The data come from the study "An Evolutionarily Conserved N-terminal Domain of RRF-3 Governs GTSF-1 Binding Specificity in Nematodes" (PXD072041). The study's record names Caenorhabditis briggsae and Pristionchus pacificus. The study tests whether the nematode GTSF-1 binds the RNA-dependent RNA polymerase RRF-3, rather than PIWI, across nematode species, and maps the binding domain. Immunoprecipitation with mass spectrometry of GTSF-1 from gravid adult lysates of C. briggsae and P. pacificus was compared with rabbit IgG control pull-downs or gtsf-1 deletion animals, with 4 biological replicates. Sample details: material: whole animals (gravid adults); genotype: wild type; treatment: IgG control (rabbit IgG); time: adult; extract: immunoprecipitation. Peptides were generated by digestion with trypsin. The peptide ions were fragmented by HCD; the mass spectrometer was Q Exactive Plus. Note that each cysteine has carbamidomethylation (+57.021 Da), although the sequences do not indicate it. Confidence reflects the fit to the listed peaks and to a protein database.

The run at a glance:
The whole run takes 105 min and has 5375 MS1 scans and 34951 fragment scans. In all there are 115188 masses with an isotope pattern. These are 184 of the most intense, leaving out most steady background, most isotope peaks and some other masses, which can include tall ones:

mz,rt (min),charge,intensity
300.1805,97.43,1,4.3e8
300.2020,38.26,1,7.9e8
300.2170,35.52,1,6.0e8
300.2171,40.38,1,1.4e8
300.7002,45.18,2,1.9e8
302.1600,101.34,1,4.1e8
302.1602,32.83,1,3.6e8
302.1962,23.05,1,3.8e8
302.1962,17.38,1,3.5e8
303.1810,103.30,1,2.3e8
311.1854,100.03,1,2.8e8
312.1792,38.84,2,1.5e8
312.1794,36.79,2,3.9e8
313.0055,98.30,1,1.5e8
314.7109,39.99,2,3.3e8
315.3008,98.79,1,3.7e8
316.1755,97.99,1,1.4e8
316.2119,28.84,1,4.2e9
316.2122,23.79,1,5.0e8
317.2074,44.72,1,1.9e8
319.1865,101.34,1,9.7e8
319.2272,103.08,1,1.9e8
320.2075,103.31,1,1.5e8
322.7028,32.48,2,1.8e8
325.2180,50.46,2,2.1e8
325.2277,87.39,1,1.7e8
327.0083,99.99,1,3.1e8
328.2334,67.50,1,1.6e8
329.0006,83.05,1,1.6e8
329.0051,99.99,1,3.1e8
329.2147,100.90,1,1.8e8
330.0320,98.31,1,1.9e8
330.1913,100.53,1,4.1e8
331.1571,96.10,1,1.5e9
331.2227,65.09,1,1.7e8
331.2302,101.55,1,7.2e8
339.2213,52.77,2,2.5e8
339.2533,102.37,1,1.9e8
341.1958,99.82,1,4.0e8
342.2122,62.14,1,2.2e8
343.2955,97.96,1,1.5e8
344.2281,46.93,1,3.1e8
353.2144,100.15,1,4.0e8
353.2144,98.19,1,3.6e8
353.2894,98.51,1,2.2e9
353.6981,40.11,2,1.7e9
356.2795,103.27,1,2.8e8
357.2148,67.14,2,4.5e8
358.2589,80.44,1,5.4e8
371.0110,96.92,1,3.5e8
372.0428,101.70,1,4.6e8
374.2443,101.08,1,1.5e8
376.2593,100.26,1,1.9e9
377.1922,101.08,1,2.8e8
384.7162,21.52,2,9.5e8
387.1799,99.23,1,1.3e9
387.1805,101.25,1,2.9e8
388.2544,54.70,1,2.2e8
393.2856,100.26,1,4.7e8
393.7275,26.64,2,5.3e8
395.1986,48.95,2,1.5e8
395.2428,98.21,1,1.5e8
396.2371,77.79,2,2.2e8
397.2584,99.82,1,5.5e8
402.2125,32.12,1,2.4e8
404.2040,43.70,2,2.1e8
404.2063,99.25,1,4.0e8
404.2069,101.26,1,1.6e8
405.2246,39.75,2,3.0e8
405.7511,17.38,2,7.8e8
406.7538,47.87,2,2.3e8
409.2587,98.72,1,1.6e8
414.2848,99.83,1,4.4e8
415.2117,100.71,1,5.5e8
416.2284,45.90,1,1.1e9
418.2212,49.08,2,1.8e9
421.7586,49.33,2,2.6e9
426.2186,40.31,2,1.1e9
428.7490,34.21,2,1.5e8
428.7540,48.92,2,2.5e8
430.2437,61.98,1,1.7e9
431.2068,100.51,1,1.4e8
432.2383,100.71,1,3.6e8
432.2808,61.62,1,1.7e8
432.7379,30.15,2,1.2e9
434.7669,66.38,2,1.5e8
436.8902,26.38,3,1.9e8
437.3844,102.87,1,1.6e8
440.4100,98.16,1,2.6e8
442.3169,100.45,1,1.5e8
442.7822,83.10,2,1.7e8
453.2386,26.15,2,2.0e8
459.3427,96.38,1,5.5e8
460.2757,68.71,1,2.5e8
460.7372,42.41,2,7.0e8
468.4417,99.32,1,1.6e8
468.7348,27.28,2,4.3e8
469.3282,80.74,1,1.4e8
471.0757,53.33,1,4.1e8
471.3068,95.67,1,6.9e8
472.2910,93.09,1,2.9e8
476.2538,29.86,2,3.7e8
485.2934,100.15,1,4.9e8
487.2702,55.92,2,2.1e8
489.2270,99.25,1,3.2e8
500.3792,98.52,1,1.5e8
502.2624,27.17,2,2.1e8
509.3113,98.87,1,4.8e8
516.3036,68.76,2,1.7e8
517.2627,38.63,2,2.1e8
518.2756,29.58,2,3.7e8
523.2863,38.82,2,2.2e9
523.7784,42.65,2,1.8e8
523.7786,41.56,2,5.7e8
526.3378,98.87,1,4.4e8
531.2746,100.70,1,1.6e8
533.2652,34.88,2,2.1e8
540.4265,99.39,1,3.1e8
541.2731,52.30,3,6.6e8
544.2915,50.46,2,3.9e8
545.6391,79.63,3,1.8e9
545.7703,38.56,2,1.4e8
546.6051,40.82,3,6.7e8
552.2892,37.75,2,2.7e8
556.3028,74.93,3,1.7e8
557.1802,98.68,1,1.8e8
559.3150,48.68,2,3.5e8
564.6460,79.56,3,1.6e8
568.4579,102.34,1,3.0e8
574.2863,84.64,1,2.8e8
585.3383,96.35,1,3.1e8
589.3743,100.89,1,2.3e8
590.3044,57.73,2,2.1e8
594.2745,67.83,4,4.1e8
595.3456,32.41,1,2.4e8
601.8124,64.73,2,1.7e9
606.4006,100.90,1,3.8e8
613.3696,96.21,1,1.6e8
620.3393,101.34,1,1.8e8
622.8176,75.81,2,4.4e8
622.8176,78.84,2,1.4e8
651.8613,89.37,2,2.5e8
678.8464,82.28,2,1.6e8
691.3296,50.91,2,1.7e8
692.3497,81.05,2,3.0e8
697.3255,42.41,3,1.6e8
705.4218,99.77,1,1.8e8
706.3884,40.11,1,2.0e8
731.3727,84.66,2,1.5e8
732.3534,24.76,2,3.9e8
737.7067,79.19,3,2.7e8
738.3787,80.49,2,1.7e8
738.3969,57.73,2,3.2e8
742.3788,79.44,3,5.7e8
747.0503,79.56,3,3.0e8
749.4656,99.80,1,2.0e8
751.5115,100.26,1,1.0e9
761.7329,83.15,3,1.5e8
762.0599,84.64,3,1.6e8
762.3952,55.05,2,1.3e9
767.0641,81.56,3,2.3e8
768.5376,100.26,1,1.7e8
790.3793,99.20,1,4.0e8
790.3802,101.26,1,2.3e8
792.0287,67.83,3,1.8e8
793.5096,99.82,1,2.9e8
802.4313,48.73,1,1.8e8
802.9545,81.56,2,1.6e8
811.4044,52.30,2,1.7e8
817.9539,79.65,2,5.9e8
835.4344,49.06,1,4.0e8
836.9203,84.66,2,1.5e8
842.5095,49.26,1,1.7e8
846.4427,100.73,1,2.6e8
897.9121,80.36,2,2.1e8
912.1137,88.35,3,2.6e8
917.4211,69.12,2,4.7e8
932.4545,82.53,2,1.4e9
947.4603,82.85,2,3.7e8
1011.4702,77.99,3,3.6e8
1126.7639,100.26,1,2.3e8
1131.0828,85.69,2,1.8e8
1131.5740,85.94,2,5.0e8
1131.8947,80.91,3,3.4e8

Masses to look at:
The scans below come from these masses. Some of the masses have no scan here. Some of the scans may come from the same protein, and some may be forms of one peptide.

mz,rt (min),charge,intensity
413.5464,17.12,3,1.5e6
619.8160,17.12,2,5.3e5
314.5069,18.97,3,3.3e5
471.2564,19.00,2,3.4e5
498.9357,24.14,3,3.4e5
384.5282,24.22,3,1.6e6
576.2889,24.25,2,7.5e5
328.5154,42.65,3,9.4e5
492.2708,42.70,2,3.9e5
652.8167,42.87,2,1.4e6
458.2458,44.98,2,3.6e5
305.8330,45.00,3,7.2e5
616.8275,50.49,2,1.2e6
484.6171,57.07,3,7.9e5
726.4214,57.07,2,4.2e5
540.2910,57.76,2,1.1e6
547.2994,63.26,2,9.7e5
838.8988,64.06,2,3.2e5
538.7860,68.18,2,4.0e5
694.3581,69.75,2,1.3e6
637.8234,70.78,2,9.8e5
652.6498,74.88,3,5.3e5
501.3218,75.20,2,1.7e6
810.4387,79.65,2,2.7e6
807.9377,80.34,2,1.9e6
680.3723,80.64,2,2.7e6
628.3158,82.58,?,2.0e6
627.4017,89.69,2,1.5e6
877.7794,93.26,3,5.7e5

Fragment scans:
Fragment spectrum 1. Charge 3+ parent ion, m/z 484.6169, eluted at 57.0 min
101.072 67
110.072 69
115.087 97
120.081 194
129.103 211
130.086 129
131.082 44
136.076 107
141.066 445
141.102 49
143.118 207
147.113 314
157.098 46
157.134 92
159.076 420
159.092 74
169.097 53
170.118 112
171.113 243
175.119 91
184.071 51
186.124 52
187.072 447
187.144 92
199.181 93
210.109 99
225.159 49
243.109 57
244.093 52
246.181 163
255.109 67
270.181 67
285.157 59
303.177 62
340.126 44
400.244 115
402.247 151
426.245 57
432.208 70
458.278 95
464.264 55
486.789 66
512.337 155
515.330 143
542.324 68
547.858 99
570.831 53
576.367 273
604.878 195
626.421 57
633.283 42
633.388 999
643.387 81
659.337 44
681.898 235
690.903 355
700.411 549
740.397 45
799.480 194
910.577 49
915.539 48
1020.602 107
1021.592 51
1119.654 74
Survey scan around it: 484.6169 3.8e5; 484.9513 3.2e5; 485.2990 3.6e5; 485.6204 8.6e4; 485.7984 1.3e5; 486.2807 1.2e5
Annotation: 147.11 [y1 +K]; 246.18 [y2 +V]; 626.42 [y6]; 910.58 [y8 +QR]; 512.34 [y9(2+) +L]; 547.86 [y10(2+) +A]; 576.37 [y11(2+) +G]; 604.88 [y12(2+) +G]; 633.39 [y13(2+) +G]; 690.90 [y14(2+) +D]; 187.07 [b2 +AD]; 244.09 [b3 +G]; 129.10 [y1-H2O]; 130.09 [y1-NH3]; 681.90 [y14-H2O(2+)]; 340.13 [b5-H2O]; 159.08 [a2]; 143.12 [int(GL-CO)]; 171.11 [int(GL)]; 243.11 [int(GGGA)]; 101.07 [imm Q]
ID: ADGGGALQRPGLLVK [99%]
Source protein: Gcn-1 (WBGene00092102, A0A2A6BR36, Pristionchus pacificus)

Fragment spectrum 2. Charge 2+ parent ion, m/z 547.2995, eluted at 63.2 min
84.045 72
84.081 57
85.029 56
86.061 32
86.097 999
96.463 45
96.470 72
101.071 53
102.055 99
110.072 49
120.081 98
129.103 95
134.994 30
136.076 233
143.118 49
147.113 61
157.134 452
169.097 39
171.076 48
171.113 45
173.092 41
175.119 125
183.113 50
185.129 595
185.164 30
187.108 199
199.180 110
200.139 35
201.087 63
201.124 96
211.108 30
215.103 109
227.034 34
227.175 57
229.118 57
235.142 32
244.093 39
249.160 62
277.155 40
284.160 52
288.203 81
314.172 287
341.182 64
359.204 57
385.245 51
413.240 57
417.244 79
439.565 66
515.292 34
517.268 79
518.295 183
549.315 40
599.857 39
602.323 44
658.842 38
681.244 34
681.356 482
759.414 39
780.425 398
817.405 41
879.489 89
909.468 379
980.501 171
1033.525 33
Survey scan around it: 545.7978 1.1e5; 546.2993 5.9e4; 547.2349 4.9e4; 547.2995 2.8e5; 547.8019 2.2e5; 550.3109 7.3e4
Annotation: 175.12 [y1 +R]; 288.20 [y2 +L]; 417.24 [y3 +E]; 518.30 [y4 +T]; 681.36 [y5 +Y]; 341.18 [y5(2+)]; 780.43 [y6 +V]; 909.47 [y7 +E]; 980.50 [y8 +A]; 185.13 [b2 +LA]; 314.17 [b3 +E]; 413.24 [b4 +V]; 157.13 [a2]; 385.25 [a4]; 173.09 [int(AE-CO)]; 201.09 [int(AE)]; 201.12 [int(EV-CO)]; 211.11 [int(EV-H2O)]; 229.12 [int(EV)]; 84.05 [imm E-H2O]; 86.10 [imm L/I]; 102.06 [imm E]; 136.08 [imm Y]
ID: LAEVYTELR [99%]
Source protein: Gcn-1 (WBGene00092102, A0A2A6BR36, Pristionchus pacificus)

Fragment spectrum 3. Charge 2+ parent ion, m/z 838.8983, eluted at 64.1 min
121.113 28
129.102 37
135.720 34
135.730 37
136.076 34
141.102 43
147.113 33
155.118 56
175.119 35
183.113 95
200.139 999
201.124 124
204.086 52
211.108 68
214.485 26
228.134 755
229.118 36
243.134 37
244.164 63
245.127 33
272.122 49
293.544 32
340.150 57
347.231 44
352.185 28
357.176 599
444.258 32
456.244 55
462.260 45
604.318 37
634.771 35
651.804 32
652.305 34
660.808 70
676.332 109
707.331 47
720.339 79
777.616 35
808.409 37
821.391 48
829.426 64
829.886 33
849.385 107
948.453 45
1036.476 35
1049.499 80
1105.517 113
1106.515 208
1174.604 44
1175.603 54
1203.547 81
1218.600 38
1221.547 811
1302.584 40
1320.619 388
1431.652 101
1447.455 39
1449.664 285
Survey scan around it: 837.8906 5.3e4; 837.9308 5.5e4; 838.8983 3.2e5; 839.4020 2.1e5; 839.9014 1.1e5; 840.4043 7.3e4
Annotation: 147.11 [y1 +K]; 347.23 [y3 +SL]; 462.26 [y4 +D]; 720.34 [y6 +EE]; 849.39 [y7 +E]; 948.45 [y8 +V]; 1049.50 [y9 +T]; 1106.52 [y10 +G]; 1221.55 [y11 +N[Deamidated]]; 1320.62 [y12 +V]; 660.81 [y12(2+)]; 1449.66 [y13 +E]; 228.13 [b2 +NI]; 357.18 [b3 +E]; 456.24 [b4 +V]; 129.10 [y1-H2O]; 1203.55 [y11-H2O]; 651.80 [y12-H2O(2+)]; 652.31 [y12-NH3(2+)]; 1431.65 [y13-H2O]; 211.11 [b2-NH3]; 340.15 [b3-NH3]; 200.14 [a2]; 829.89 [precursor-H2O(2+)]; 183.11 [int(TV-H2O)]; 201.12 [int(TV)]; 229.12 [int(EV)]; 243.13 [int(IE)]; 272.12 [int(VN[Deamidated]G)]
ID: NIEVN[Deamidated]GTVEEEDSLK [99%]
Source protein: Gcn-1 (WBGene00092102, A0A2A6BR36, Pristionchus pacificus)

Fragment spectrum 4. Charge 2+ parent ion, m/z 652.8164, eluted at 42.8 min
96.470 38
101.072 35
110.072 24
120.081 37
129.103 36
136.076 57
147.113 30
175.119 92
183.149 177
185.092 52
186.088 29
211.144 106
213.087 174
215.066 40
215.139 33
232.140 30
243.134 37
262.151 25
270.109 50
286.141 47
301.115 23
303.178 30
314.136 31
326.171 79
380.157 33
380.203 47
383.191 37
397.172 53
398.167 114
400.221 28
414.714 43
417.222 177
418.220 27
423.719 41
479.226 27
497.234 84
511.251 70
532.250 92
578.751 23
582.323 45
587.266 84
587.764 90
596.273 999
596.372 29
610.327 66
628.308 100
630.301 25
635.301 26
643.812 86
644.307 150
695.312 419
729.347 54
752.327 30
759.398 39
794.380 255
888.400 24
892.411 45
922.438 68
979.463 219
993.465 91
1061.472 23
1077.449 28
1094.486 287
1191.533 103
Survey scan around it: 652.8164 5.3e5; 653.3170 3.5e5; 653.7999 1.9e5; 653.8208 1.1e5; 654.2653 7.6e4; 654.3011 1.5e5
Annotation: 175.12 [y1 +R]; 303.18 [y2 +Q]; 417.22 [y3 +N]; 532.25 [y4 +D]; 695.31 [y5 +Y]; 794.38 [y6 +V]; 922.44 [y7 +Q]; 979.46 [y8 +G]; 1094.49 [y9 +D]; 1191.53 [y10 +P]; 596.27 [y10(2+)]; 211.14 [b2 +LP]; 326.17 [b3 +D]; 383.19 [b4 +G]; 511.25 [b5 +Q]; 587.27 [y10-H2O(2+)]; 587.76 [y10-NH3(2+)]; 183.15 [a2]; 643.81 [precursor-H2O(2+)]; 644.31 [precursor-NH3(2+)]; 185.09 [int(PD-CO)]; 186.09 [int(GQ)]; 213.09 [int(PD)]; 270.11 [int(PDG)]; 301.12 [int(DGQ)]; 398.17 [int(PDGQ)]; 497.23 [int(PDGQV)]; 101.07 [imm Q]; 136.08 [imm Y]
ID: LPDGQVYDNQR [99%]
Source protein: Gcn-1 (WBGene00092102, A0A2A6BR36, Pristionchus pacificus)

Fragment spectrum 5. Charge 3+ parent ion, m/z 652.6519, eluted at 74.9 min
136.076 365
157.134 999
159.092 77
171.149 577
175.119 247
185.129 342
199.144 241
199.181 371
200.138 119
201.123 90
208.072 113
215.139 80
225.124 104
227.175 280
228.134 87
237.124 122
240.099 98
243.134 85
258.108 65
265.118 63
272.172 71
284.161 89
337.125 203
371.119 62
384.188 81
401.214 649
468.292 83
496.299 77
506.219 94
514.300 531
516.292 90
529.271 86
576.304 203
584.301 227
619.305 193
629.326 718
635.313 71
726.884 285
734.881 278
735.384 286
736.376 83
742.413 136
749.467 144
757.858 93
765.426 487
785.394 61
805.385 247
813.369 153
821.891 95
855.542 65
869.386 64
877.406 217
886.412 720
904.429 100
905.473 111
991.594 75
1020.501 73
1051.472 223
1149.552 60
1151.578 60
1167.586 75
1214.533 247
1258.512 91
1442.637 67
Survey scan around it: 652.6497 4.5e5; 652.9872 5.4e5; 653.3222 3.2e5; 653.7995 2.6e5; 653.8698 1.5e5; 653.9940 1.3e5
Annotation: 175.12 [y1 +R]; 401.21 [y3 +PE]; 514.30 [y4 +I]; 629.33 [y5 +D]; 742.41 [y6 +I]; 905.47 [y7 +Y]; 1020.50 [y8 +D]; 1149.55 [y9 +E]; 757.86 [y12(2+) +IDH]; 821.89 [y13(2+) +Q]; 886.41 [y14(2+) +E]; 185.13 [b2 +AI]; 1051.47 [b9]; 1214.53 [b10 +Y]; 1442.64 [b12 +ID]; 384.19 [y3-NH3]; 813.37 [y13-NH3(2+)]; 877.41 [y14-H2O(2+)]; 157.13 [a2]; 215.14 [int(IE-CO)]; 225.12 [int(IE-H2O)]; 240.10 [int(EQ-H2O)]; 243.13 [int(IE)]; 258.11 [int(EQ)]; 136.08 [imm Y]
ID: AIEQIDHEDYIDIPER [99%]
Source protein: Gcn-1 (WBGene00092102, A0A2A6BR36, Pristionchus pacificus)

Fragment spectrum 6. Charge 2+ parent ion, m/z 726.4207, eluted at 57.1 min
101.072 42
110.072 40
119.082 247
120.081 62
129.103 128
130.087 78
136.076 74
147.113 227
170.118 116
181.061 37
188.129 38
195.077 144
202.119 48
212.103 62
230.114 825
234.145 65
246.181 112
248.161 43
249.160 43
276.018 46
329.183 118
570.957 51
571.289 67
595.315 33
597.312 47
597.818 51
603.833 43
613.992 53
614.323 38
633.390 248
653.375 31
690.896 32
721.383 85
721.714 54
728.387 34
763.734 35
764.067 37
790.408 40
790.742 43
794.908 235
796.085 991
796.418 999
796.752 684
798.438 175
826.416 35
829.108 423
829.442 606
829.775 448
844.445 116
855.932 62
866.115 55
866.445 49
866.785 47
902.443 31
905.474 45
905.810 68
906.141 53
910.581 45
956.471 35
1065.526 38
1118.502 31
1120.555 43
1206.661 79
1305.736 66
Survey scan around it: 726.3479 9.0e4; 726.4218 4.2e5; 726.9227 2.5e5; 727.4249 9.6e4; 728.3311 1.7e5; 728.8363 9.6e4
Same neutral mass as scan 1, in a different charge state and at about the same time. Shared peaks include that scan's y1, y2, y8, y13(2+) and y14(2+).
Annotation: 147.11 [y1 +K]; 246.18 [y2 +V]; 910.58 [y8]; 633.39 [y13(2+)]; 690.90 [y14(2+) +D]; 826.42 [b9]; 1206.66 [b13]; 603.83 [b13(2+)]; 1305.74 [b14 +V]; 653.38 [b14(2+)]; 129.10 [y1-H2O]; 130.09 [y1-NH3]; 595.32 [b13-NH3(2+)]; 101.07 [imm Q]
ID: ADGGGALQRPGLLVK [90%]
Source protein: Gcn-1 (WBGene00092102, A0A2A6BR36, Pristionchus pacificus)

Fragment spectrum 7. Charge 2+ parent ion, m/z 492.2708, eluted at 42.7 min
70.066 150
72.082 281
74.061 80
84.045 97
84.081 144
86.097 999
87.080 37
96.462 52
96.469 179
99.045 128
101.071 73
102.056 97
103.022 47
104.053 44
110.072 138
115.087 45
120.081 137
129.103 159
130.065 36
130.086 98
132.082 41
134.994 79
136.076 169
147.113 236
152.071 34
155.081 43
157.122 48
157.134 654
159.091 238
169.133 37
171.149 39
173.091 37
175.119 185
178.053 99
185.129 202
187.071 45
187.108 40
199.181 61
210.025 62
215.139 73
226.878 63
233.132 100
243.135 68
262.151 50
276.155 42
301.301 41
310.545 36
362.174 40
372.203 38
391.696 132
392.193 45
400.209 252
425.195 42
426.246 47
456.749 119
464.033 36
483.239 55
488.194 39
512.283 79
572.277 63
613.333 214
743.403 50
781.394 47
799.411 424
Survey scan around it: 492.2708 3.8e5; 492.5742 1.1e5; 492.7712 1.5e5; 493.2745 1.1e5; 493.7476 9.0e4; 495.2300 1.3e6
Annotation: 147.11 [y1 +K]; 276.16 [y2 +E]; 512.28 [y4 +HV]; 613.33 [y5 +T]; 799.41 [y6 +W]; 400.21 [y6(2+)]; 456.75 [y7(2+) +L]; 185.13 [b2 +AL]; 129.10 [y1-H2O]; 130.09 [y1-NH3]; 781.39 [y6-H2O]; 391.70 [y6-NH3(2+)]; 157.13 [a2]; 425.20 [int(WTH)]; 72.08 [imm V]; 74.06 [imm T]; 84.05 [imm E-H2O]; 84.08 [imm K-NH3]; 86.10 [imm L/I]; 102.06 [imm E]; 110.07 [imm H]; 159.09 [imm W]
ID: ALWTHVEK [90%]
Source protein: Gcn-1 (WBGene00092102, A0A2A6BR36, Pristionchus pacificus)

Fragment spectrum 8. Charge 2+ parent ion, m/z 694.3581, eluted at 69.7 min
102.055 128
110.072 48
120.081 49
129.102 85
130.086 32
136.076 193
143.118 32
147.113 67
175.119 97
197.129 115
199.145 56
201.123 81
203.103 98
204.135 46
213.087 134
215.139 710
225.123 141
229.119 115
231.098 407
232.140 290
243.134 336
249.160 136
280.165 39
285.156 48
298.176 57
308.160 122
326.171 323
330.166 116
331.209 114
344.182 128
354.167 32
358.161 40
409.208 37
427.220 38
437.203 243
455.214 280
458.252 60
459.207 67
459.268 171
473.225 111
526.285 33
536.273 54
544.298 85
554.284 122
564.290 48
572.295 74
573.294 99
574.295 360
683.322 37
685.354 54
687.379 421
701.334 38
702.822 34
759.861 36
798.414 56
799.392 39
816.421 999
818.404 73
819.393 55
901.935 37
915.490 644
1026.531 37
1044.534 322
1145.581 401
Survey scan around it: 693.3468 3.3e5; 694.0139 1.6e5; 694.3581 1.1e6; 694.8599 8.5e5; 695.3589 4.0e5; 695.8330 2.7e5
Annotation: 175.12 [y1 +R]; 232.14 [y2 +G]; 331.21 [y3 +V]; 459.27 [y4 +Q]; 574.30 [y5 +D]; 687.38 [y6 +L]; 816.42 [y7 +E]; 915.49 [y8 +V]; 458.25 [y8(2+)]; 1044.53 [y9 +E]; 1145.58 [y10 +T]; 573.29 [y10(2+)]; 243.13 [b2 +EL]; 344.18 [b3 +T]; 473.23 [b4 +E]; 572.30 [b5 +V]; 701.33 [b6 +E]; 798.41 [y7-H2O]; 799.39 [y7-NH3]; 1026.53 [y9-H2O]; 564.29 [y10-H2O(2+)]; 225.12 [b2-H2O]; 326.17 [b3-H2O]; 455.21 [b4-H2O]; 554.28 [b5-H2O]; 683.32 [b6-H2O]; 102.06 [a1]; 215.14 [a2]; 544.30 [a5]; 685.35 [precursor-H2O(2+)]; 201.12 [int(EV-CO)]; 203.10 [int(TE-CO)]; 213.09 [int(TE-H2O)]; 229.12 [int(EV)]; 231.10 [int(TE)]; 285.16 [int(QVG)]; 330.17 [int(TEV)]; 358.16 [int(EVE)]; 459.21 [int(TEVE)]
ID: ELTEVELDQVGR [99%]
Source protein: Gcn-1 (WBGene00092102, A0A2A6BR36, Pristionchus pacificus)

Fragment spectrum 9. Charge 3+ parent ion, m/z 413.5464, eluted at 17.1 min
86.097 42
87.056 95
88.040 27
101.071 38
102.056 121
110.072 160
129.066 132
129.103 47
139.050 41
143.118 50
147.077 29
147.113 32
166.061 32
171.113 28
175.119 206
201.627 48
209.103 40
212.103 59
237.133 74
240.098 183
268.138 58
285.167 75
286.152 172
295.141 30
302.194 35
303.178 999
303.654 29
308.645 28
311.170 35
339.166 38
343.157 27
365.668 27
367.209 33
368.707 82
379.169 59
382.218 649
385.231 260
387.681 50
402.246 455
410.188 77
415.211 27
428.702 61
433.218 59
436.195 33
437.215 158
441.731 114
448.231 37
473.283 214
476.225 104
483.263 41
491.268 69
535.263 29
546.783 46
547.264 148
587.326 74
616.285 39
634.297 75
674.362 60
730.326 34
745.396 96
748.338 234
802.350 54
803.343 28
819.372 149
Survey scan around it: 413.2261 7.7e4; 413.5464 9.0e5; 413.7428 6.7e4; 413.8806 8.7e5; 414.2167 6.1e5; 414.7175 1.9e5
Annotation: 175.12 [y1 +R]; 303.18 [y2 +Q]; 402.25 [y3 +V]; 201.63 [y3(2+)]; 473.28 [y4 +A]; 587.33 [y5 +N]; 674.36 [y6 +S]; 745.40 [y7 +A]; 441.73 [y8(2+) +H]; 491.27 [y9(2+) +V]; 285.17 [y2-H2O]; 286.15 [y2-NH3]; 433.22 [y8-NH3(2+)]; 546.78 [y10-NH3(2+)]; 240.10 [b2-H2O]; 339.17 [b3-H2O]; 476.23 [b4-H2O]; 547.26 [b5-H2O]; 634.30 [b6-H2O]; 748.34 [b7-H2O]; 819.37 [b8-H2O]; 410.19 [b8-H2O(2+)]; 102.06 [a1]; 143.12 [int(AV-CO)]; 171.11 [int(AV)]; 209.10 [int(HA)]; 237.13 [int(VH)]; 87.06 [imm N]; 101.07 [imm Q]; 110.07 [imm H]
ID: EQVHASNAVQR [99%]
Source protein: Gcn-1 (WBGene00092102, A0A2A6BR36, Pristionchus pacificus)

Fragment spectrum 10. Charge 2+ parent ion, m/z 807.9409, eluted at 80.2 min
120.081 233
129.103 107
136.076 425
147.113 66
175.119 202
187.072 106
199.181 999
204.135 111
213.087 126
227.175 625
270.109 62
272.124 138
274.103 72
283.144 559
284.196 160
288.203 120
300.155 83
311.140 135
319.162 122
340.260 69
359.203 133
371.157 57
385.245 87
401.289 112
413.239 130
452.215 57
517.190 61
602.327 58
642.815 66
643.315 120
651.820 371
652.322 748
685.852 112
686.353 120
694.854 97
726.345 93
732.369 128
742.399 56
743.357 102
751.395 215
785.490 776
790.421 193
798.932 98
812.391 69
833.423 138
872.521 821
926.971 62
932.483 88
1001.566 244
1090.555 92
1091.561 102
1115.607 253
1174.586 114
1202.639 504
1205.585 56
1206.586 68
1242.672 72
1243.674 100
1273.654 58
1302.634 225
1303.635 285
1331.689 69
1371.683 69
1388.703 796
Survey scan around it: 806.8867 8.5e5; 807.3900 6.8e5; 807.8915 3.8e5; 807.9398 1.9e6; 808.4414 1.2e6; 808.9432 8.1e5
Annotation: 175.12 [y1 +R]; 288.20 [y2 +L]; 401.29 [y3 +L]; 785.49 [y7]; 872.52 [y8 +S]; 1001.57 [y9 +E]; 1115.61 [y10 +N]; 1202.64 [y11 +S]; 1331.69 [y12 +E]; 1388.70 [y13 +G]; 694.85 [y13(2+)]; 751.40 [y14(2+) +I]; 227.18 [b2 +II]; 284.20 [b3 +G]; 413.24 [b4 +E]; 743.36 [b7 +SNE]; 1371.68 [y13-NH3]; 685.85 [y13-H2O(2+)]; 742.40 [y14-H2O(2+)]; 199.18 [a2]; 385.25 [a4]; 798.93 [precursor-H2O(2+)]; 187.07 [int(GE)]; 272.12 [int(SPS)]; 274.10 [int(GES)]; 300.16 [int(IGE)]; 340.26 [int(LLL)]; 686.35 [y13-H2O(2+) M+1]
ID: IIGESNESPSSLLLR [99%]
Source protein: Gcn-1 (WBGene00092102, A0A2A6BR36, Pristionchus pacificus)

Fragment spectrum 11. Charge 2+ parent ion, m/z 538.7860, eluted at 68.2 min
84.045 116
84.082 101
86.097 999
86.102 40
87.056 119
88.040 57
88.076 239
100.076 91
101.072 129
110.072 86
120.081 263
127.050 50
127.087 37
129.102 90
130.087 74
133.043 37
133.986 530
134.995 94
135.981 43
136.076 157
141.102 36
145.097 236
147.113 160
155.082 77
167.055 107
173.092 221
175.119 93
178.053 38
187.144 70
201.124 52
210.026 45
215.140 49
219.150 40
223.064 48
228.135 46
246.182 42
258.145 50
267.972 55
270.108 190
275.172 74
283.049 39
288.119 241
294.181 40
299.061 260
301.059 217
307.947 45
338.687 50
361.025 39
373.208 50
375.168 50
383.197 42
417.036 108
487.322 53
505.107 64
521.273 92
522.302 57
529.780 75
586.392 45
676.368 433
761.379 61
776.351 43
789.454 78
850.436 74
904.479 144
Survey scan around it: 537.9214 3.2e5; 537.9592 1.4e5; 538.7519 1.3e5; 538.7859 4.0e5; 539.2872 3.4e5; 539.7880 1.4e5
Annotation: 147.11 [y1 +K]; 294.18 [y2 +F]; 676.37 [y6]; 338.69 [y6(2+)]; 789.45 [y7 +L]; 904.48 [y8 +D]; 173.09 [b2 +AT]; 288.12 [b3 +D]; 129.10 [y1-H2O]; 130.09 [y1-NH3]; 155.08 [b2-H2O]; 270.11 [b3-H2O]; 383.20 [b4-H2O]; 145.10 [a2]; 529.78 [precursor-H2O(2+)]; 84.05 [imm E-H2O]; 84.08 [imm K-NH3]; 86.10 [imm L/I]; 88.04 [imm D]; 120.08 [imm F]
ID: ATDLPEGVFK [85%]
Source protein: Gcn-1 (WBGene00092102, A0A2A6BR36, Pristionchus pacificus)

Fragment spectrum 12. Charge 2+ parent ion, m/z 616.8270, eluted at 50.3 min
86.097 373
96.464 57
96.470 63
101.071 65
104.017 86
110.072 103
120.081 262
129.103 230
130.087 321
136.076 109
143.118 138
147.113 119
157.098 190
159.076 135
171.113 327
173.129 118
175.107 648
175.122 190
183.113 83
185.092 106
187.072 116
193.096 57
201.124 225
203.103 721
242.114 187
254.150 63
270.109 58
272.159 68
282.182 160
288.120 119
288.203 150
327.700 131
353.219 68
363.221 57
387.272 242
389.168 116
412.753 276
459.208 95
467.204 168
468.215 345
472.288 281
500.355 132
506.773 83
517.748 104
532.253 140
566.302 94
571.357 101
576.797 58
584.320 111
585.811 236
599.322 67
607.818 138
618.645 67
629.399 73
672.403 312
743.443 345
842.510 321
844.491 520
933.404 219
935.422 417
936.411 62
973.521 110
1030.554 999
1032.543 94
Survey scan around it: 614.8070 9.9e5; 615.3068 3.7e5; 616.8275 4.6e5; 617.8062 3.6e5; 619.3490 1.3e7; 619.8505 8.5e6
Annotation: 175.12 [y1 +R]; 288.20 [y2 +L]; 387.27 [y3 +V]; 500.36 [y4 +I]; 629.40 [y5 +E]; 743.44 [y6 +N]; 844.49 [y7 +T]; 973.52 [y8 +E]; 1030.55 [y9 +G]; 566.30 [y10(2+) +T]; 203.10 [b2 +TT]; 389.17 [b4 +GE]; 363.22 [y6-H2O(2+)]; 506.77 [y9-H2O(2+)]; 185.09 [b2-H2O]; 242.11 [b3-H2O]; 175.11 [a2]; 607.82 [precursor-H2O(2+)]; 159.08 [int(TG)]; 187.07 [int(GE)]; 270.11 [int(TGE-H2O)]; 288.12 [int(TGE)]; 86.10 [imm L/I]
ID: TTGETNEIVLR [99%]
Source protein: Gcn-1 (WBGene00092102, A0A2A6BR36, Pristionchus pacificus)

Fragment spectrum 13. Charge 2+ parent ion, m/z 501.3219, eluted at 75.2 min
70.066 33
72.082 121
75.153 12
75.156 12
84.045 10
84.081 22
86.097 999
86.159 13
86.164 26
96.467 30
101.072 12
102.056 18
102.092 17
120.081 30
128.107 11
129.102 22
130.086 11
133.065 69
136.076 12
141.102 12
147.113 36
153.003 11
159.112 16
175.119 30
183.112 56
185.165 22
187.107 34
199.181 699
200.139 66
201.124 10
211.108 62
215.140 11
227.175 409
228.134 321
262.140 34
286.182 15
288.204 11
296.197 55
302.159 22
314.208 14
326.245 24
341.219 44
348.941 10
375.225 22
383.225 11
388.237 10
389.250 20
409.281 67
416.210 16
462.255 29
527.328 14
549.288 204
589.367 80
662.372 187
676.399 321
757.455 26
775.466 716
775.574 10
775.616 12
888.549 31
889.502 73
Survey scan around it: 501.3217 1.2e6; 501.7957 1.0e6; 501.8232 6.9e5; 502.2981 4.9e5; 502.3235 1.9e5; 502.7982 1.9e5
Annotation: 175.12 [y1 +R]; 288.20 [y2 +I]; 389.25 [y3 +T]; 589.37 [y5 +SI]; 676.40 [y6 +S]; 775.47 [y7 +V]; 388.24 [y7(2+)]; 888.55 [y8 +I]; 227.18 [b2 +LI]; 326.25 [b3 +V]; 286.18 [y5-H2O(2+)]; 757.46 [y7-H2O]; 199.18 [a2]; 159.11 [int(VS-CO)]; 183.11 [int(SI-H2O)]; 187.11 [int(VS)]; 201.12 [int(SI)]; 215.14 [int(IT)]; 72.08 [imm V]; 86.10 [imm L/I]
ID: LIVSSITIR [95%]
Source protein: Gcn-1 (WBGene00092102, A0A2A6BR36, Pristionchus pacificus)

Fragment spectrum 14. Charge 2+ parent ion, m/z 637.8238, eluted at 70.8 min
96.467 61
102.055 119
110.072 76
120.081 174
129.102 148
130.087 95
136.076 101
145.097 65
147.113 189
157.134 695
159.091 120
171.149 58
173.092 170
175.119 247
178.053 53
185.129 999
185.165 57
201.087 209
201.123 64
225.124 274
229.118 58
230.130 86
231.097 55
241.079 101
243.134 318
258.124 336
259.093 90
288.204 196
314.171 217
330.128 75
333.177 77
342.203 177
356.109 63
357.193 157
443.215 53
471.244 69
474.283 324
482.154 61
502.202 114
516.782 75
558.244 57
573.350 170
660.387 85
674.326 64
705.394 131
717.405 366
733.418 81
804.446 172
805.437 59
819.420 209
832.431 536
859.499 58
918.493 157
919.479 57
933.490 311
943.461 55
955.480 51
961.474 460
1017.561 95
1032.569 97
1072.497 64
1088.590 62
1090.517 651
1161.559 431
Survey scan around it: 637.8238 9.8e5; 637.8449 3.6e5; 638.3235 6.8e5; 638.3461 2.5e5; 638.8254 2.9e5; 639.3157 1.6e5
Annotation: 175.12 [y1 +R]; 288.20 [y2 +L]; 474.28 [y3 +W]; 573.35 [y4 +V]; 660.39 [y5 +S]; 717.41 [y6 +G]; 832.43 [y7 +D]; 961.47 [y8 +E]; 1090.52 [y9 +E]; 1161.56 [y10 +A]; 185.13 [b2 +IA]; 314.17 [b3 +E]; 443.22 [b4 +E]; 558.24 [b5 +D]; 943.46 [y8-H2O]; 157.13 [a2]; 173.09 [int(AE-CO)]; 201.09 [int(AE)]; 231.10 [int(EE-CO)]; 259.09 [int(EE)]; 330.13 [int(AEE)]; 102.06 [imm E]; 159.09 [imm W]
ID: IAEEDGSVWLR [99%]
Source protein: Gcn-1 (WBGene00092102, A0A2A6BR36, Pristionchus pacificus)

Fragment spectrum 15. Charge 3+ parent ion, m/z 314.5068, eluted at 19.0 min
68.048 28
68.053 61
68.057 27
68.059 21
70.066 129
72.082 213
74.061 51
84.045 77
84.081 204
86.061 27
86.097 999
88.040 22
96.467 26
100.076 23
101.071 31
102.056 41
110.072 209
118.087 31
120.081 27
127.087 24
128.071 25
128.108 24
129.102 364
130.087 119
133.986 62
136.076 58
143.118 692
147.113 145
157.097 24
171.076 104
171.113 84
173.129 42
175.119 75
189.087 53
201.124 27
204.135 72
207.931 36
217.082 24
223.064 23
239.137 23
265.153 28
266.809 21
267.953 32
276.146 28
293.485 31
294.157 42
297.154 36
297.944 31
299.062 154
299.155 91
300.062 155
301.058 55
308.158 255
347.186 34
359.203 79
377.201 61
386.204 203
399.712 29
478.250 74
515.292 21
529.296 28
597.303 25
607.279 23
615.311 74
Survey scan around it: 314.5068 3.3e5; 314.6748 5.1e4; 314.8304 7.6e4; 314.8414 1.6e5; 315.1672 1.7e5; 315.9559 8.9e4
Annotation: 147.11 [y1 +K]; 74.06 [y1(2+)]; 377.20 [y3 +TE]; 478.25 [y4 +T]; 615.31 [y5 +H]; 308.16 [y5(2+)]; 386.20 [y7(2+) +GV]; 171.11 [b2 +GL]; 129.10 [y1-H2O]; 130.09 [y1-NH3]; 597.30 [y5-H2O]; 299.16 [y5-H2O(2+)]; 143.12 [a2]; 157.10 [int(GV)]; 294.16 [int(GVH)]; 72.08 [imm V]; 84.05 [imm E-H2O]; 84.08 [imm K-NH3]; 86.10 [imm L/I]; 102.06 [imm E]; 110.07 [imm H]
ID: GLGVHTTEK [98%]
Source protein: Gcn-1 (WBGene00092102, A0A2A6BR36, Pristionchus pacificus)

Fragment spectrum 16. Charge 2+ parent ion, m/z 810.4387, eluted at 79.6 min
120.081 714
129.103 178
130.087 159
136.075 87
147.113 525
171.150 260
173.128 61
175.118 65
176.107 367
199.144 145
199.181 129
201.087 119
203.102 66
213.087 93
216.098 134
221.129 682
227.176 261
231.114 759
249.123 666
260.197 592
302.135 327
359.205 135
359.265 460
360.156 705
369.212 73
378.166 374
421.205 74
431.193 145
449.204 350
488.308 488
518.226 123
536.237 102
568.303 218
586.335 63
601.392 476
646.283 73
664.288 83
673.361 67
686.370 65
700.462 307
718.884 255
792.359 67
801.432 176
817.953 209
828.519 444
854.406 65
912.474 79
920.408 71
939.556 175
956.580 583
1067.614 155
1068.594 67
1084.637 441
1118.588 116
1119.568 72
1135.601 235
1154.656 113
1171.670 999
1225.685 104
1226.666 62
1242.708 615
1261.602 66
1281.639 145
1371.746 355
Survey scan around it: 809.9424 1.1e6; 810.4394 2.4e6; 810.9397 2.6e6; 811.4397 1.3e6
Annotation: 147.11 [y1 +K]; 260.20 [y2 +L]; 359.27 [y3 +V]; 488.31 [y4 +E]; 601.39 [y5 +L]; 700.46 [y6 +V]; 828.52 [y7 +Q]; 956.58 [y8 +Q]; 1084.64 [y9 +Q]; 1171.67 [y10 +S]; 586.34 [y10(2+)]; 1242.71 [y11 +A]; 1371.75 [y12 +E]; 686.37 [y12(2+)]; 249.12 [b2 +FT]; 378.17 [b3 +E]; 449.20 [b4 +A]; 536.24 [b5 +S]; 664.29 [b6 +Q]; 792.36 [b7 +Q]; 920.41 [b8 +Q]; 1261.60 [b11 +VLE]; 129.10 [y1-H2O]; 130.09 [y1-NH3]; 939.56 [y8-NH3]; 1067.61 [y9-NH3]; 1225.69 [y11-NH3]; 231.11 [b2-H2O]; 360.16 [b3-H2O]; 431.19 [b4-H2O]; 518.23 [b5-H2O]; 646.28 [b6-H2O]; 221.13 [a2]; 801.43 [precursor-H2O(2+)]; 201.09 [int(EA)]; 216.10 [int(SQ)]; 302.14 [int(TEA)]; 120.08 [imm F]
ID: FTEASQQQVLEVLK [99%]
Source protein: Gcn-1 (WBGene00092102, A0A2A6BR36, Pristionchus pacificus)

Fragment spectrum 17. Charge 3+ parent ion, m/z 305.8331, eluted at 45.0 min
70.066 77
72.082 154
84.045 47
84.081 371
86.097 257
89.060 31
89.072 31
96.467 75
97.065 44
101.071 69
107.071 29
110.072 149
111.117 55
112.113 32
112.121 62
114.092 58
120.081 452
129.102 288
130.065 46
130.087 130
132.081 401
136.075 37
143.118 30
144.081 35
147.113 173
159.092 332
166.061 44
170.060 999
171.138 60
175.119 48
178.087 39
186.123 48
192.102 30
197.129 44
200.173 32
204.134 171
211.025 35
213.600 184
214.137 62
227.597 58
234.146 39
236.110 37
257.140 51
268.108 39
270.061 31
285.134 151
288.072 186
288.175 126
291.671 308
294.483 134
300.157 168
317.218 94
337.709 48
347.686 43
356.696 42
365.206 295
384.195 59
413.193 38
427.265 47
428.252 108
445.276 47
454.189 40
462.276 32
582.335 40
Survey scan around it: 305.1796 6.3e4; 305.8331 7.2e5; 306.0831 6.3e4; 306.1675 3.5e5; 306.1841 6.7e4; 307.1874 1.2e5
Annotation: 147.11 [y1 +K]; 204.13 [y2 +G]; 317.22 [y3 +L]; 445.28 [y4 +Q]; 582.34 [y5 +H]; 291.67 [y5(2+)]; 365.21 [y6(2+) +F]; 236.11 [b3(2+) +WFH]; 129.10 [y1-H2O]; 130.09 [y1-NH3]; 186.12 [y2-H2O]; 427.27 [y4-H2O]; 428.25 [y4-NH3]; 356.70 [y6-NH3(2+)]; 300.16 [precursor-NH3(3+)]; 413.19 [int(FHQ)]; 84.05 [imm Q-NH3]; 84.08 [imm K-NH3]; 86.10 [imm L/I]; 101.07 [imm Q]; 110.07 [imm H]; 120.08 [imm F]; 159.09 [imm W]
ID: WFHQLGK [99%]
Source protein: Gcn-1 (WBGene00092102, A0A2A6BR36, Pristionchus pacificus)

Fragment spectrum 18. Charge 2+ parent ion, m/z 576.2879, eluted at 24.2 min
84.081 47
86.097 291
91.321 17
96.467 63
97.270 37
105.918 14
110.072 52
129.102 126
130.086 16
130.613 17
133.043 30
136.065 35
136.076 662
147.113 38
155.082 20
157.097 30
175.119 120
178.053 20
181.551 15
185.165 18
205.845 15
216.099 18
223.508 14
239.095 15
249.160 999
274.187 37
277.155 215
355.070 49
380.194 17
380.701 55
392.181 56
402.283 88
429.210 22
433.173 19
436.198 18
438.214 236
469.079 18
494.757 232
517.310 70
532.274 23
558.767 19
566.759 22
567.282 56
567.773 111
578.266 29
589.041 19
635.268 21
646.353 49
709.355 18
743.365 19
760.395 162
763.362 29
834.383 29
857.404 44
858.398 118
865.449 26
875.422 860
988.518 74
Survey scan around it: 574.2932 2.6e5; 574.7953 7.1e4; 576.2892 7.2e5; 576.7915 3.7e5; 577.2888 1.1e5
Annotation: 175.12 [y1 +R]; 274.19 [y2 +V]; 402.28 [y3 +K]; 517.31 [y4 +D]; 646.35 [y5 +E]; 760.40 [y6 +N]; 380.70 [y6(2+)]; 875.42 [y7 +D]; 438.21 [y7(2+)]; 494.76 [y8(2+) +I]; 277.16 [b2 +YI]; 392.18 [b3 +D]; 635.27 [b5 +NE]; 743.37 [y6-NH3]; 857.40 [y7-H2O]; 858.40 [y7-NH3]; 429.21 [y7-H2O(2+)]; 249.16 [a2]; 567.28 [precursor-H2O(2+)]; 567.77 [precursor-NH3(2+)]; 84.08 [imm K-NH3]; 86.10 [imm L/I]; 136.08 [imm Y]
ID: YIDNEDKVR [99%]
Source protein: Gcn-1 (WBGene00092102, A0A2A6BR36, Pristionchus pacificus)

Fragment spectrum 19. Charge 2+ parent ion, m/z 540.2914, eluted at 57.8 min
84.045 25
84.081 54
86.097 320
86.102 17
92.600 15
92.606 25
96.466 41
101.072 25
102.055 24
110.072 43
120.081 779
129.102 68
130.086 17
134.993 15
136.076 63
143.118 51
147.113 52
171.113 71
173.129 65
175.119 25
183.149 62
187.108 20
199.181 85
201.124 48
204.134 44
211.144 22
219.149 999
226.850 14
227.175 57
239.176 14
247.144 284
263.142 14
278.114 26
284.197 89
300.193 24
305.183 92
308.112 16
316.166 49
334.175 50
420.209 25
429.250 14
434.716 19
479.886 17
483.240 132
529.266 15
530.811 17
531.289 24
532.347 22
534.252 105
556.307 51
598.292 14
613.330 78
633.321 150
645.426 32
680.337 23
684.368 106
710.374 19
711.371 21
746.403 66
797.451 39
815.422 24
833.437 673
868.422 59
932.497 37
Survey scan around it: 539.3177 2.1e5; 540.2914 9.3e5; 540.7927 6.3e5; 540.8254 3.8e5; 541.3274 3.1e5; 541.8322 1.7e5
Annotation: 147.11 [y1 +K]; 204.13 [y2 +G]; 305.18 [y3 +T]; 420.21 [y4 +D]; 534.25 [y5 +N]; 633.32 [y6 +V]; 746.40 [y7 +L]; 833.44 [y8 +S]; 932.50 [y9 +V]; 247.14 [b2 +FV]; 334.18 [b3 +S]; 129.10 [y1-H2O]; 130.09 [y1-NH3]; 187.11 [y2-NH3]; 815.42 [y8-H2O]; 316.17 [b3-H2O]; 429.25 [b4-H2O]; 219.15 [a2]; 531.29 [precursor-H2O(2+)]; 173.13 [int(SL-CO)]; 201.12 [int(SL)]; 300.19 [int(VSL)]; 84.08 [imm K-NH3]; 86.10 [imm L/I]; 120.08 [imm F]
ID: FVSLVNDTGK [99%]
Source protein: Gcn-1 (WBGene00092102, A0A2A6BR36, Pristionchus pacificus)

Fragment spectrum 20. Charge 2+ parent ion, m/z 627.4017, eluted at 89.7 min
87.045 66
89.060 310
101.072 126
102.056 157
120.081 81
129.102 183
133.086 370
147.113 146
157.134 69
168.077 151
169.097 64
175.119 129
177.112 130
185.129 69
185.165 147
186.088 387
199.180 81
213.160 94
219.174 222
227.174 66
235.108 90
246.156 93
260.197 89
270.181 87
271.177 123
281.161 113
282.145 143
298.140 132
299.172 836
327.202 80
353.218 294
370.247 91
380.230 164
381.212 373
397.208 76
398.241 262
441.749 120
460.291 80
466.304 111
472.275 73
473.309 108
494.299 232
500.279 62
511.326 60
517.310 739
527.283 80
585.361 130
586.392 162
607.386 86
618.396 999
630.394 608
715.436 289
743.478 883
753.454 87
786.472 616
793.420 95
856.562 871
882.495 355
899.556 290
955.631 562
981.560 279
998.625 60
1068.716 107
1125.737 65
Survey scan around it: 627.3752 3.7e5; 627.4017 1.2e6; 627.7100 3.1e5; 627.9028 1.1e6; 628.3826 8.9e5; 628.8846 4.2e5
Annotation: 175.12 [y1 +R]; 246.16 [y2 +A]; 460.29 [y4 +TL]; 517.31 [y5 +G]; 630.39 [y6 +L]; 743.48 [y7 +L]; 856.56 [y8 +I]; 955.63 [y9 +V]; 1068.72 [y10 +L]; 1125.74 [y11 +G]; 186.09 [b2 +QG]; 299.17 [b3 +L]; 398.24 [b4 +V]; 511.33 [b5 +I]; 500.28 [y5-NH3]; 168.08 [b2-H2O]; 281.16 [b3-H2O]; 282.15 [b3-NH3]; 380.23 [b4-H2O]; 381.21 [b4-NH3]; 494.30 [b5-NH3]; 607.39 [b6-NH3]; 101.07 [a1]; 271.18 [a3]; 370.25 [a4]; 618.40 [precursor-H2O(2+)]; 157.13 [int(LA-CO)]; 185.13 [int(LA)]; 185.17 [int(LV-CO)]; 199.18 [int(IL-CO)]; 213.16 [int(LV)]; 227.17 [int(IL)]; 270.18 [int(GLV)]
ID: QGLVILLGTLAR [99%]
Source protein: Gcn-1 (WBGene00092102, A0A2A6BR36, Pristionchus pacificus)
Another precursor seems to contribute: IKETLPAEVLAEINVLK, charge 3, m/z 627.38; its peaks: 147.11 [y1]; 260.20 [y2]; 472.28 [b4]; 473.31 [y4]; 585.36 [b5]; 586.39 [y5]; 715.44 [y6]; 753.45 [b7]; 786.47 [y7]; 882.50 [b8]; 899.56 [y8]; 981.56 [b9]; 998.63 [y9]

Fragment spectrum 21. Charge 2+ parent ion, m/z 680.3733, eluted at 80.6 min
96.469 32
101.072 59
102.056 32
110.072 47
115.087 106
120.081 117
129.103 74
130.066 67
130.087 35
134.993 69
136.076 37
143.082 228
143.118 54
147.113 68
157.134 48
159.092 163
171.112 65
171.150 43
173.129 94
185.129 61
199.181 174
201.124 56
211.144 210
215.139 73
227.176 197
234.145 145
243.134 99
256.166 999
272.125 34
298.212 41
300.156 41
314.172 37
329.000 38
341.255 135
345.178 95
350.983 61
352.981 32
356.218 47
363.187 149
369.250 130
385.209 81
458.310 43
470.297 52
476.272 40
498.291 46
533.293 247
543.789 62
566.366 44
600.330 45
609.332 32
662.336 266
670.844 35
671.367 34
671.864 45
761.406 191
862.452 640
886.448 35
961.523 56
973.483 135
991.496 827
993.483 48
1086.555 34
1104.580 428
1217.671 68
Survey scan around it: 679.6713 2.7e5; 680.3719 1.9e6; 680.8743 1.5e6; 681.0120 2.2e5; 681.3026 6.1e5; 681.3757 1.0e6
Annotation: 147.11 [y1 +K]; 234.15 [y2 +S]; 363.19 [y3 +E]; 476.27 [y4 +I]; 533.29 [y5 +G]; 662.34 [y6 +E]; 761.41 [y7 +V]; 862.45 [y8 +T]; 991.50 [y9 +E]; 1104.58 [y10 +L]; 1217.67 [y11 +L]; 609.33 [y11(2+)]; 143.08 [b2 +AA]; 256.17 [b3 +L]; 369.25 [b4 +L]; 498.29 [b5 +E]; 129.10 [y1-H2O]; 130.09 [y1-NH3]; 345.18 [y3-H2O]; 973.48 [y9-H2O]; 543.79 [y10-H2O(2+)]; 600.33 [y11-H2O(2+)]; 115.09 [a2]; 341.26 [a4]; 470.30 [a5]; 671.37 [precursor-H2O(2+)]; 671.86 [precursor-NH3(2+)]; 143.12 [int(GI-CO)]; 157.13 [int(AL-CO)]; 171.11 [int(GI)]; 173.13 [int(TV-CO)]; 185.13 [int(AL)]; 199.18 [int(LL-CO)]; 201.12 [int(TV)]; 215.14 [int(LE-CO)]; 227.18 [int(LL)]; 243.13 [int(LE)]; 298.21 [int(ALL)]; 300.16 [int(EGI)]; 356.22 [int(LLE)]; 102.06 [imm E]
ID: AALLETVEGIESK [99%]
Source protein: Gcn-1 (WBGene00092102, A0A2A6BR36, Pristionchus pacificus)

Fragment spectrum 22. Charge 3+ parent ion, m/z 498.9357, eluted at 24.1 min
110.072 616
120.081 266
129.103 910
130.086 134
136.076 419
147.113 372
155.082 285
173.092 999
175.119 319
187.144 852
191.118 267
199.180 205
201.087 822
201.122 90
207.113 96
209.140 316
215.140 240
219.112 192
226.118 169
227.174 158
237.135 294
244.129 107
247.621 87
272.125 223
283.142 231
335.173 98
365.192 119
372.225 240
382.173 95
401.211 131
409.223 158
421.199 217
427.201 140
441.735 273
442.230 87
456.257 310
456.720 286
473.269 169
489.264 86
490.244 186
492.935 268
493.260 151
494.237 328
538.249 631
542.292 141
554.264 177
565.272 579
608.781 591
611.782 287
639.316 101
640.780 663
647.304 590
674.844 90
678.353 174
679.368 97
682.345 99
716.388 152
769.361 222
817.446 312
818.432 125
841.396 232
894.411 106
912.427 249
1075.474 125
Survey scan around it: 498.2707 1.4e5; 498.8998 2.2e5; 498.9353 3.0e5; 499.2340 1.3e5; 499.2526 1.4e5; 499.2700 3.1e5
Annotation: 147.11 [y1 +K]; 372.23 [y3 +PQ]; 473.27 [y4 +T]; 716.39 [y6 +DK]; 817.45 [y7 +T]; 409.22 [y7(2+)]; 679.37 [y12(2+)]; 237.14 [b2 +HV]; 365.19 [b3 +Q]; 494.24 [b4 +E]; 247.62 [b4(2+)]; 565.27 [b5 +A]; 283.14 [b5(2+)]; 678.35 [b6 +L]; 674.84 [b12(2+)]; 129.10 [y1-H2O]; 130.09 [y1-NH3]; 209.14 [a2]; 492.94 [precursor-H2O(3+)]; 493.26 [precursor-NH3(3+)]; 442.23 [int(QEAL)]; 110.07 [imm H]
ID: HVQEALTDKTPQK [99%]
Source protein: Gcn-1 (WBGene00092102, A0A2A6BR36, Pristionchus pacificus)

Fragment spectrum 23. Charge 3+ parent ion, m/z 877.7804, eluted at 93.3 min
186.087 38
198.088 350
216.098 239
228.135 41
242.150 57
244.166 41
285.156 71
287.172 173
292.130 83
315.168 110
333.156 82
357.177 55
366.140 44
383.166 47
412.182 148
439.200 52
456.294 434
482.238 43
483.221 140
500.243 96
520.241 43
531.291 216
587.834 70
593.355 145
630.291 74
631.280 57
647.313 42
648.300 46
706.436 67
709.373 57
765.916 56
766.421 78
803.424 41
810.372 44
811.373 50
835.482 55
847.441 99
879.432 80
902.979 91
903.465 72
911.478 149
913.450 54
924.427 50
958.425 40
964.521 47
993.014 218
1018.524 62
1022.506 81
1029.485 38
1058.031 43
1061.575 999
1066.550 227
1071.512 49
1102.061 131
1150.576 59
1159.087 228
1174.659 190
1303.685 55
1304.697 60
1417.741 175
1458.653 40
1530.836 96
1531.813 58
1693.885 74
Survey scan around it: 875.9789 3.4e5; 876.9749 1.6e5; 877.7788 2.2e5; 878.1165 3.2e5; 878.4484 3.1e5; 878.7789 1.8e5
Annotation: 456.29 [y4]; 593.36 [y5 +H]; 706.44 [y6 +L]; 835.48 [y7 +E]; 964.52 [y8 +E]; 1061.58 [y9 +P]; 531.29 [y9(2+)]; 1174.66 [y10 +L]; 587.83 [y10(2+)]; 1303.69 [y11 +E]; 1417.74 [y12 +N]; 709.37 [y12(2+)]; 1530.84 [y13 +L]; 765.92 [y13(2+)]; 1693.89 [y14 +Y]; 847.44 [y14(2+)]; 911.48 [y15(2+) +Q]; 993.01 [y16(2+) +Y]; 1066.55 [y17(2+) +F]; 1102.06 [y18(2+) +A]; 1159.09 [y19(2+) +N]; 216.10 [b3 +GSA]; 315.17 [b4 +V]; 500.24 [b6 +NA]; 647.31 [b7 +F]; 810.37 [b8 +Y]; 902.98 [y15-NH3(2+)]; 1058.03 [y17-NH3(2+)]; 1150.58 [y19-NH3(2+)]; 198.09 [b3-H2O]; 412.18 [b5-NH3]; 482.24 [b6-H2O]; 483.22 [b6-NH3]; 630.29 [b7-NH3]; 287.17 [a4]; 186.09 [int(NA)]; 228.14 [int(LN)]; 285.16 [int(AVN)]; 292.13 [int(YQ)]; 333.16 [int(NAF)]; 357.18 [int(LNE)]; 439.20 [int(FYQ)]; 520.24 [int(YLNE)]; 766.42 [y13(2+) M+1]; 1304.70 [y11 M+1]
ID: GSAVNAFYQYLNELPEELHPAIR [99%]
Source protein: Gcn-1 (WBGene00092102, A0A2A6BR36, Pristionchus pacificus)

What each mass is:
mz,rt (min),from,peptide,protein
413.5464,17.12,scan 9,EQVHASNAVQR,Gcn-1 (A0A2A6BR36)
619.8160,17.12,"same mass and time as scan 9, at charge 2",EQVHASNAVQR,Gcn-1 (A0A2A6BR36)
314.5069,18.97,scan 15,GLGVHTTEK,Gcn-1 (A0A2A6BR36)
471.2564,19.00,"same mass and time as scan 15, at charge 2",GLGVHTTEK,Gcn-1 (A0A2A6BR36)
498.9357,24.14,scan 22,HVQEALTDKTPQK,Gcn-1 (A0A2A6BR36)
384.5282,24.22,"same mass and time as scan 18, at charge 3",YIDNEDKVR,Gcn-1 (A0A2A6BR36)
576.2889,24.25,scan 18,YIDNEDKVR,Gcn-1 (A0A2A6BR36)
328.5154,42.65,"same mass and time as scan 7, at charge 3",ALWTHVEK,Gcn-1 (A0A2A6BR36)
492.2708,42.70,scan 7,ALWTHVEK,Gcn-1 (A0A2A6BR36)
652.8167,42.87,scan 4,LPDGQVYDNQR,Gcn-1 (A0A2A6BR36)
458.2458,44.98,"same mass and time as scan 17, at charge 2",WFHQLGK,Gcn-1 (A0A2A6BR36)
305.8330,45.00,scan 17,WFHQLGK,Gcn-1 (A0A2A6BR36)
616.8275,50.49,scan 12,TTGETNEIVLR,Gcn-1 (A0A2A6BR36)
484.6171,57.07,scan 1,ADGGGALQRPGLLVK,Gcn-1 (A0A2A6BR36)
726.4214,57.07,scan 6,ADGGGALQRPGLLVK,Gcn-1 (A0A2A6BR36)
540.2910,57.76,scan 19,FVSLVNDTGK,Gcn-1 (A0A2A6BR36)
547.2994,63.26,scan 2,LAEVYTELR,Gcn-1 (A0A2A6BR36)
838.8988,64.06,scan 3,NIEVN[Deamidated]GTVEEEDSLK,Gcn-1 (A0A2A6BR36)
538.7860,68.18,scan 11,ATDLPEGVFK,Gcn-1 (A0A2A6BR36)
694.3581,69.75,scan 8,ELTEVELDQVGR,Gcn-1 (A0A2A6BR36)
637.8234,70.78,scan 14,IAEEDGSVWLR,Gcn-1 (A0A2A6BR36)
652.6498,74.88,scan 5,AIEQIDHEDYIDIPER,Gcn-1 (A0A2A6BR36)
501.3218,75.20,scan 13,LIVSSITIR,Gcn-1 (A0A2A6BR36)
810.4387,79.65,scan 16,FTEASQQQVLEVLK,Gcn-1 (A0A2A6BR36)
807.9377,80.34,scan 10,IIGESNESPSSLLLR,Gcn-1 (A0A2A6BR36)
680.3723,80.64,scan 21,AALLETVEGIESK,Gcn-1 (A0A2A6BR36)
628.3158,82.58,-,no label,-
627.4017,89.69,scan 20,QGLVILLGTLAR,Gcn-1 (A0A2A6BR36)
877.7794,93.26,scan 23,GSAVNAFYQYLNELPEELHPAIR,Gcn-1 (A0A2A6BR36)

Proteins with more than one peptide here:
- Scans 1, 2, 3, 4, 5, 6, 7, 8, 9, 10, 11, 12, 13, 14, 15, 16, 17, 18, 19, 20, 21, 22 and 23: 22 peptides of Gcn-1 (WBGene00092102, A0A2A6BR36, Pristionchus pacificus). These scans cover residues 46-60, 77-87, 92-101, 106-114, 360-368, 391-403, 425-435, 565-579, 678-695, 743-766, 869-883, 1000-1013, 1061-1070, 1175-1197, 1199-1219, 1303-1334 and 1416-1428 of its 2658 residues.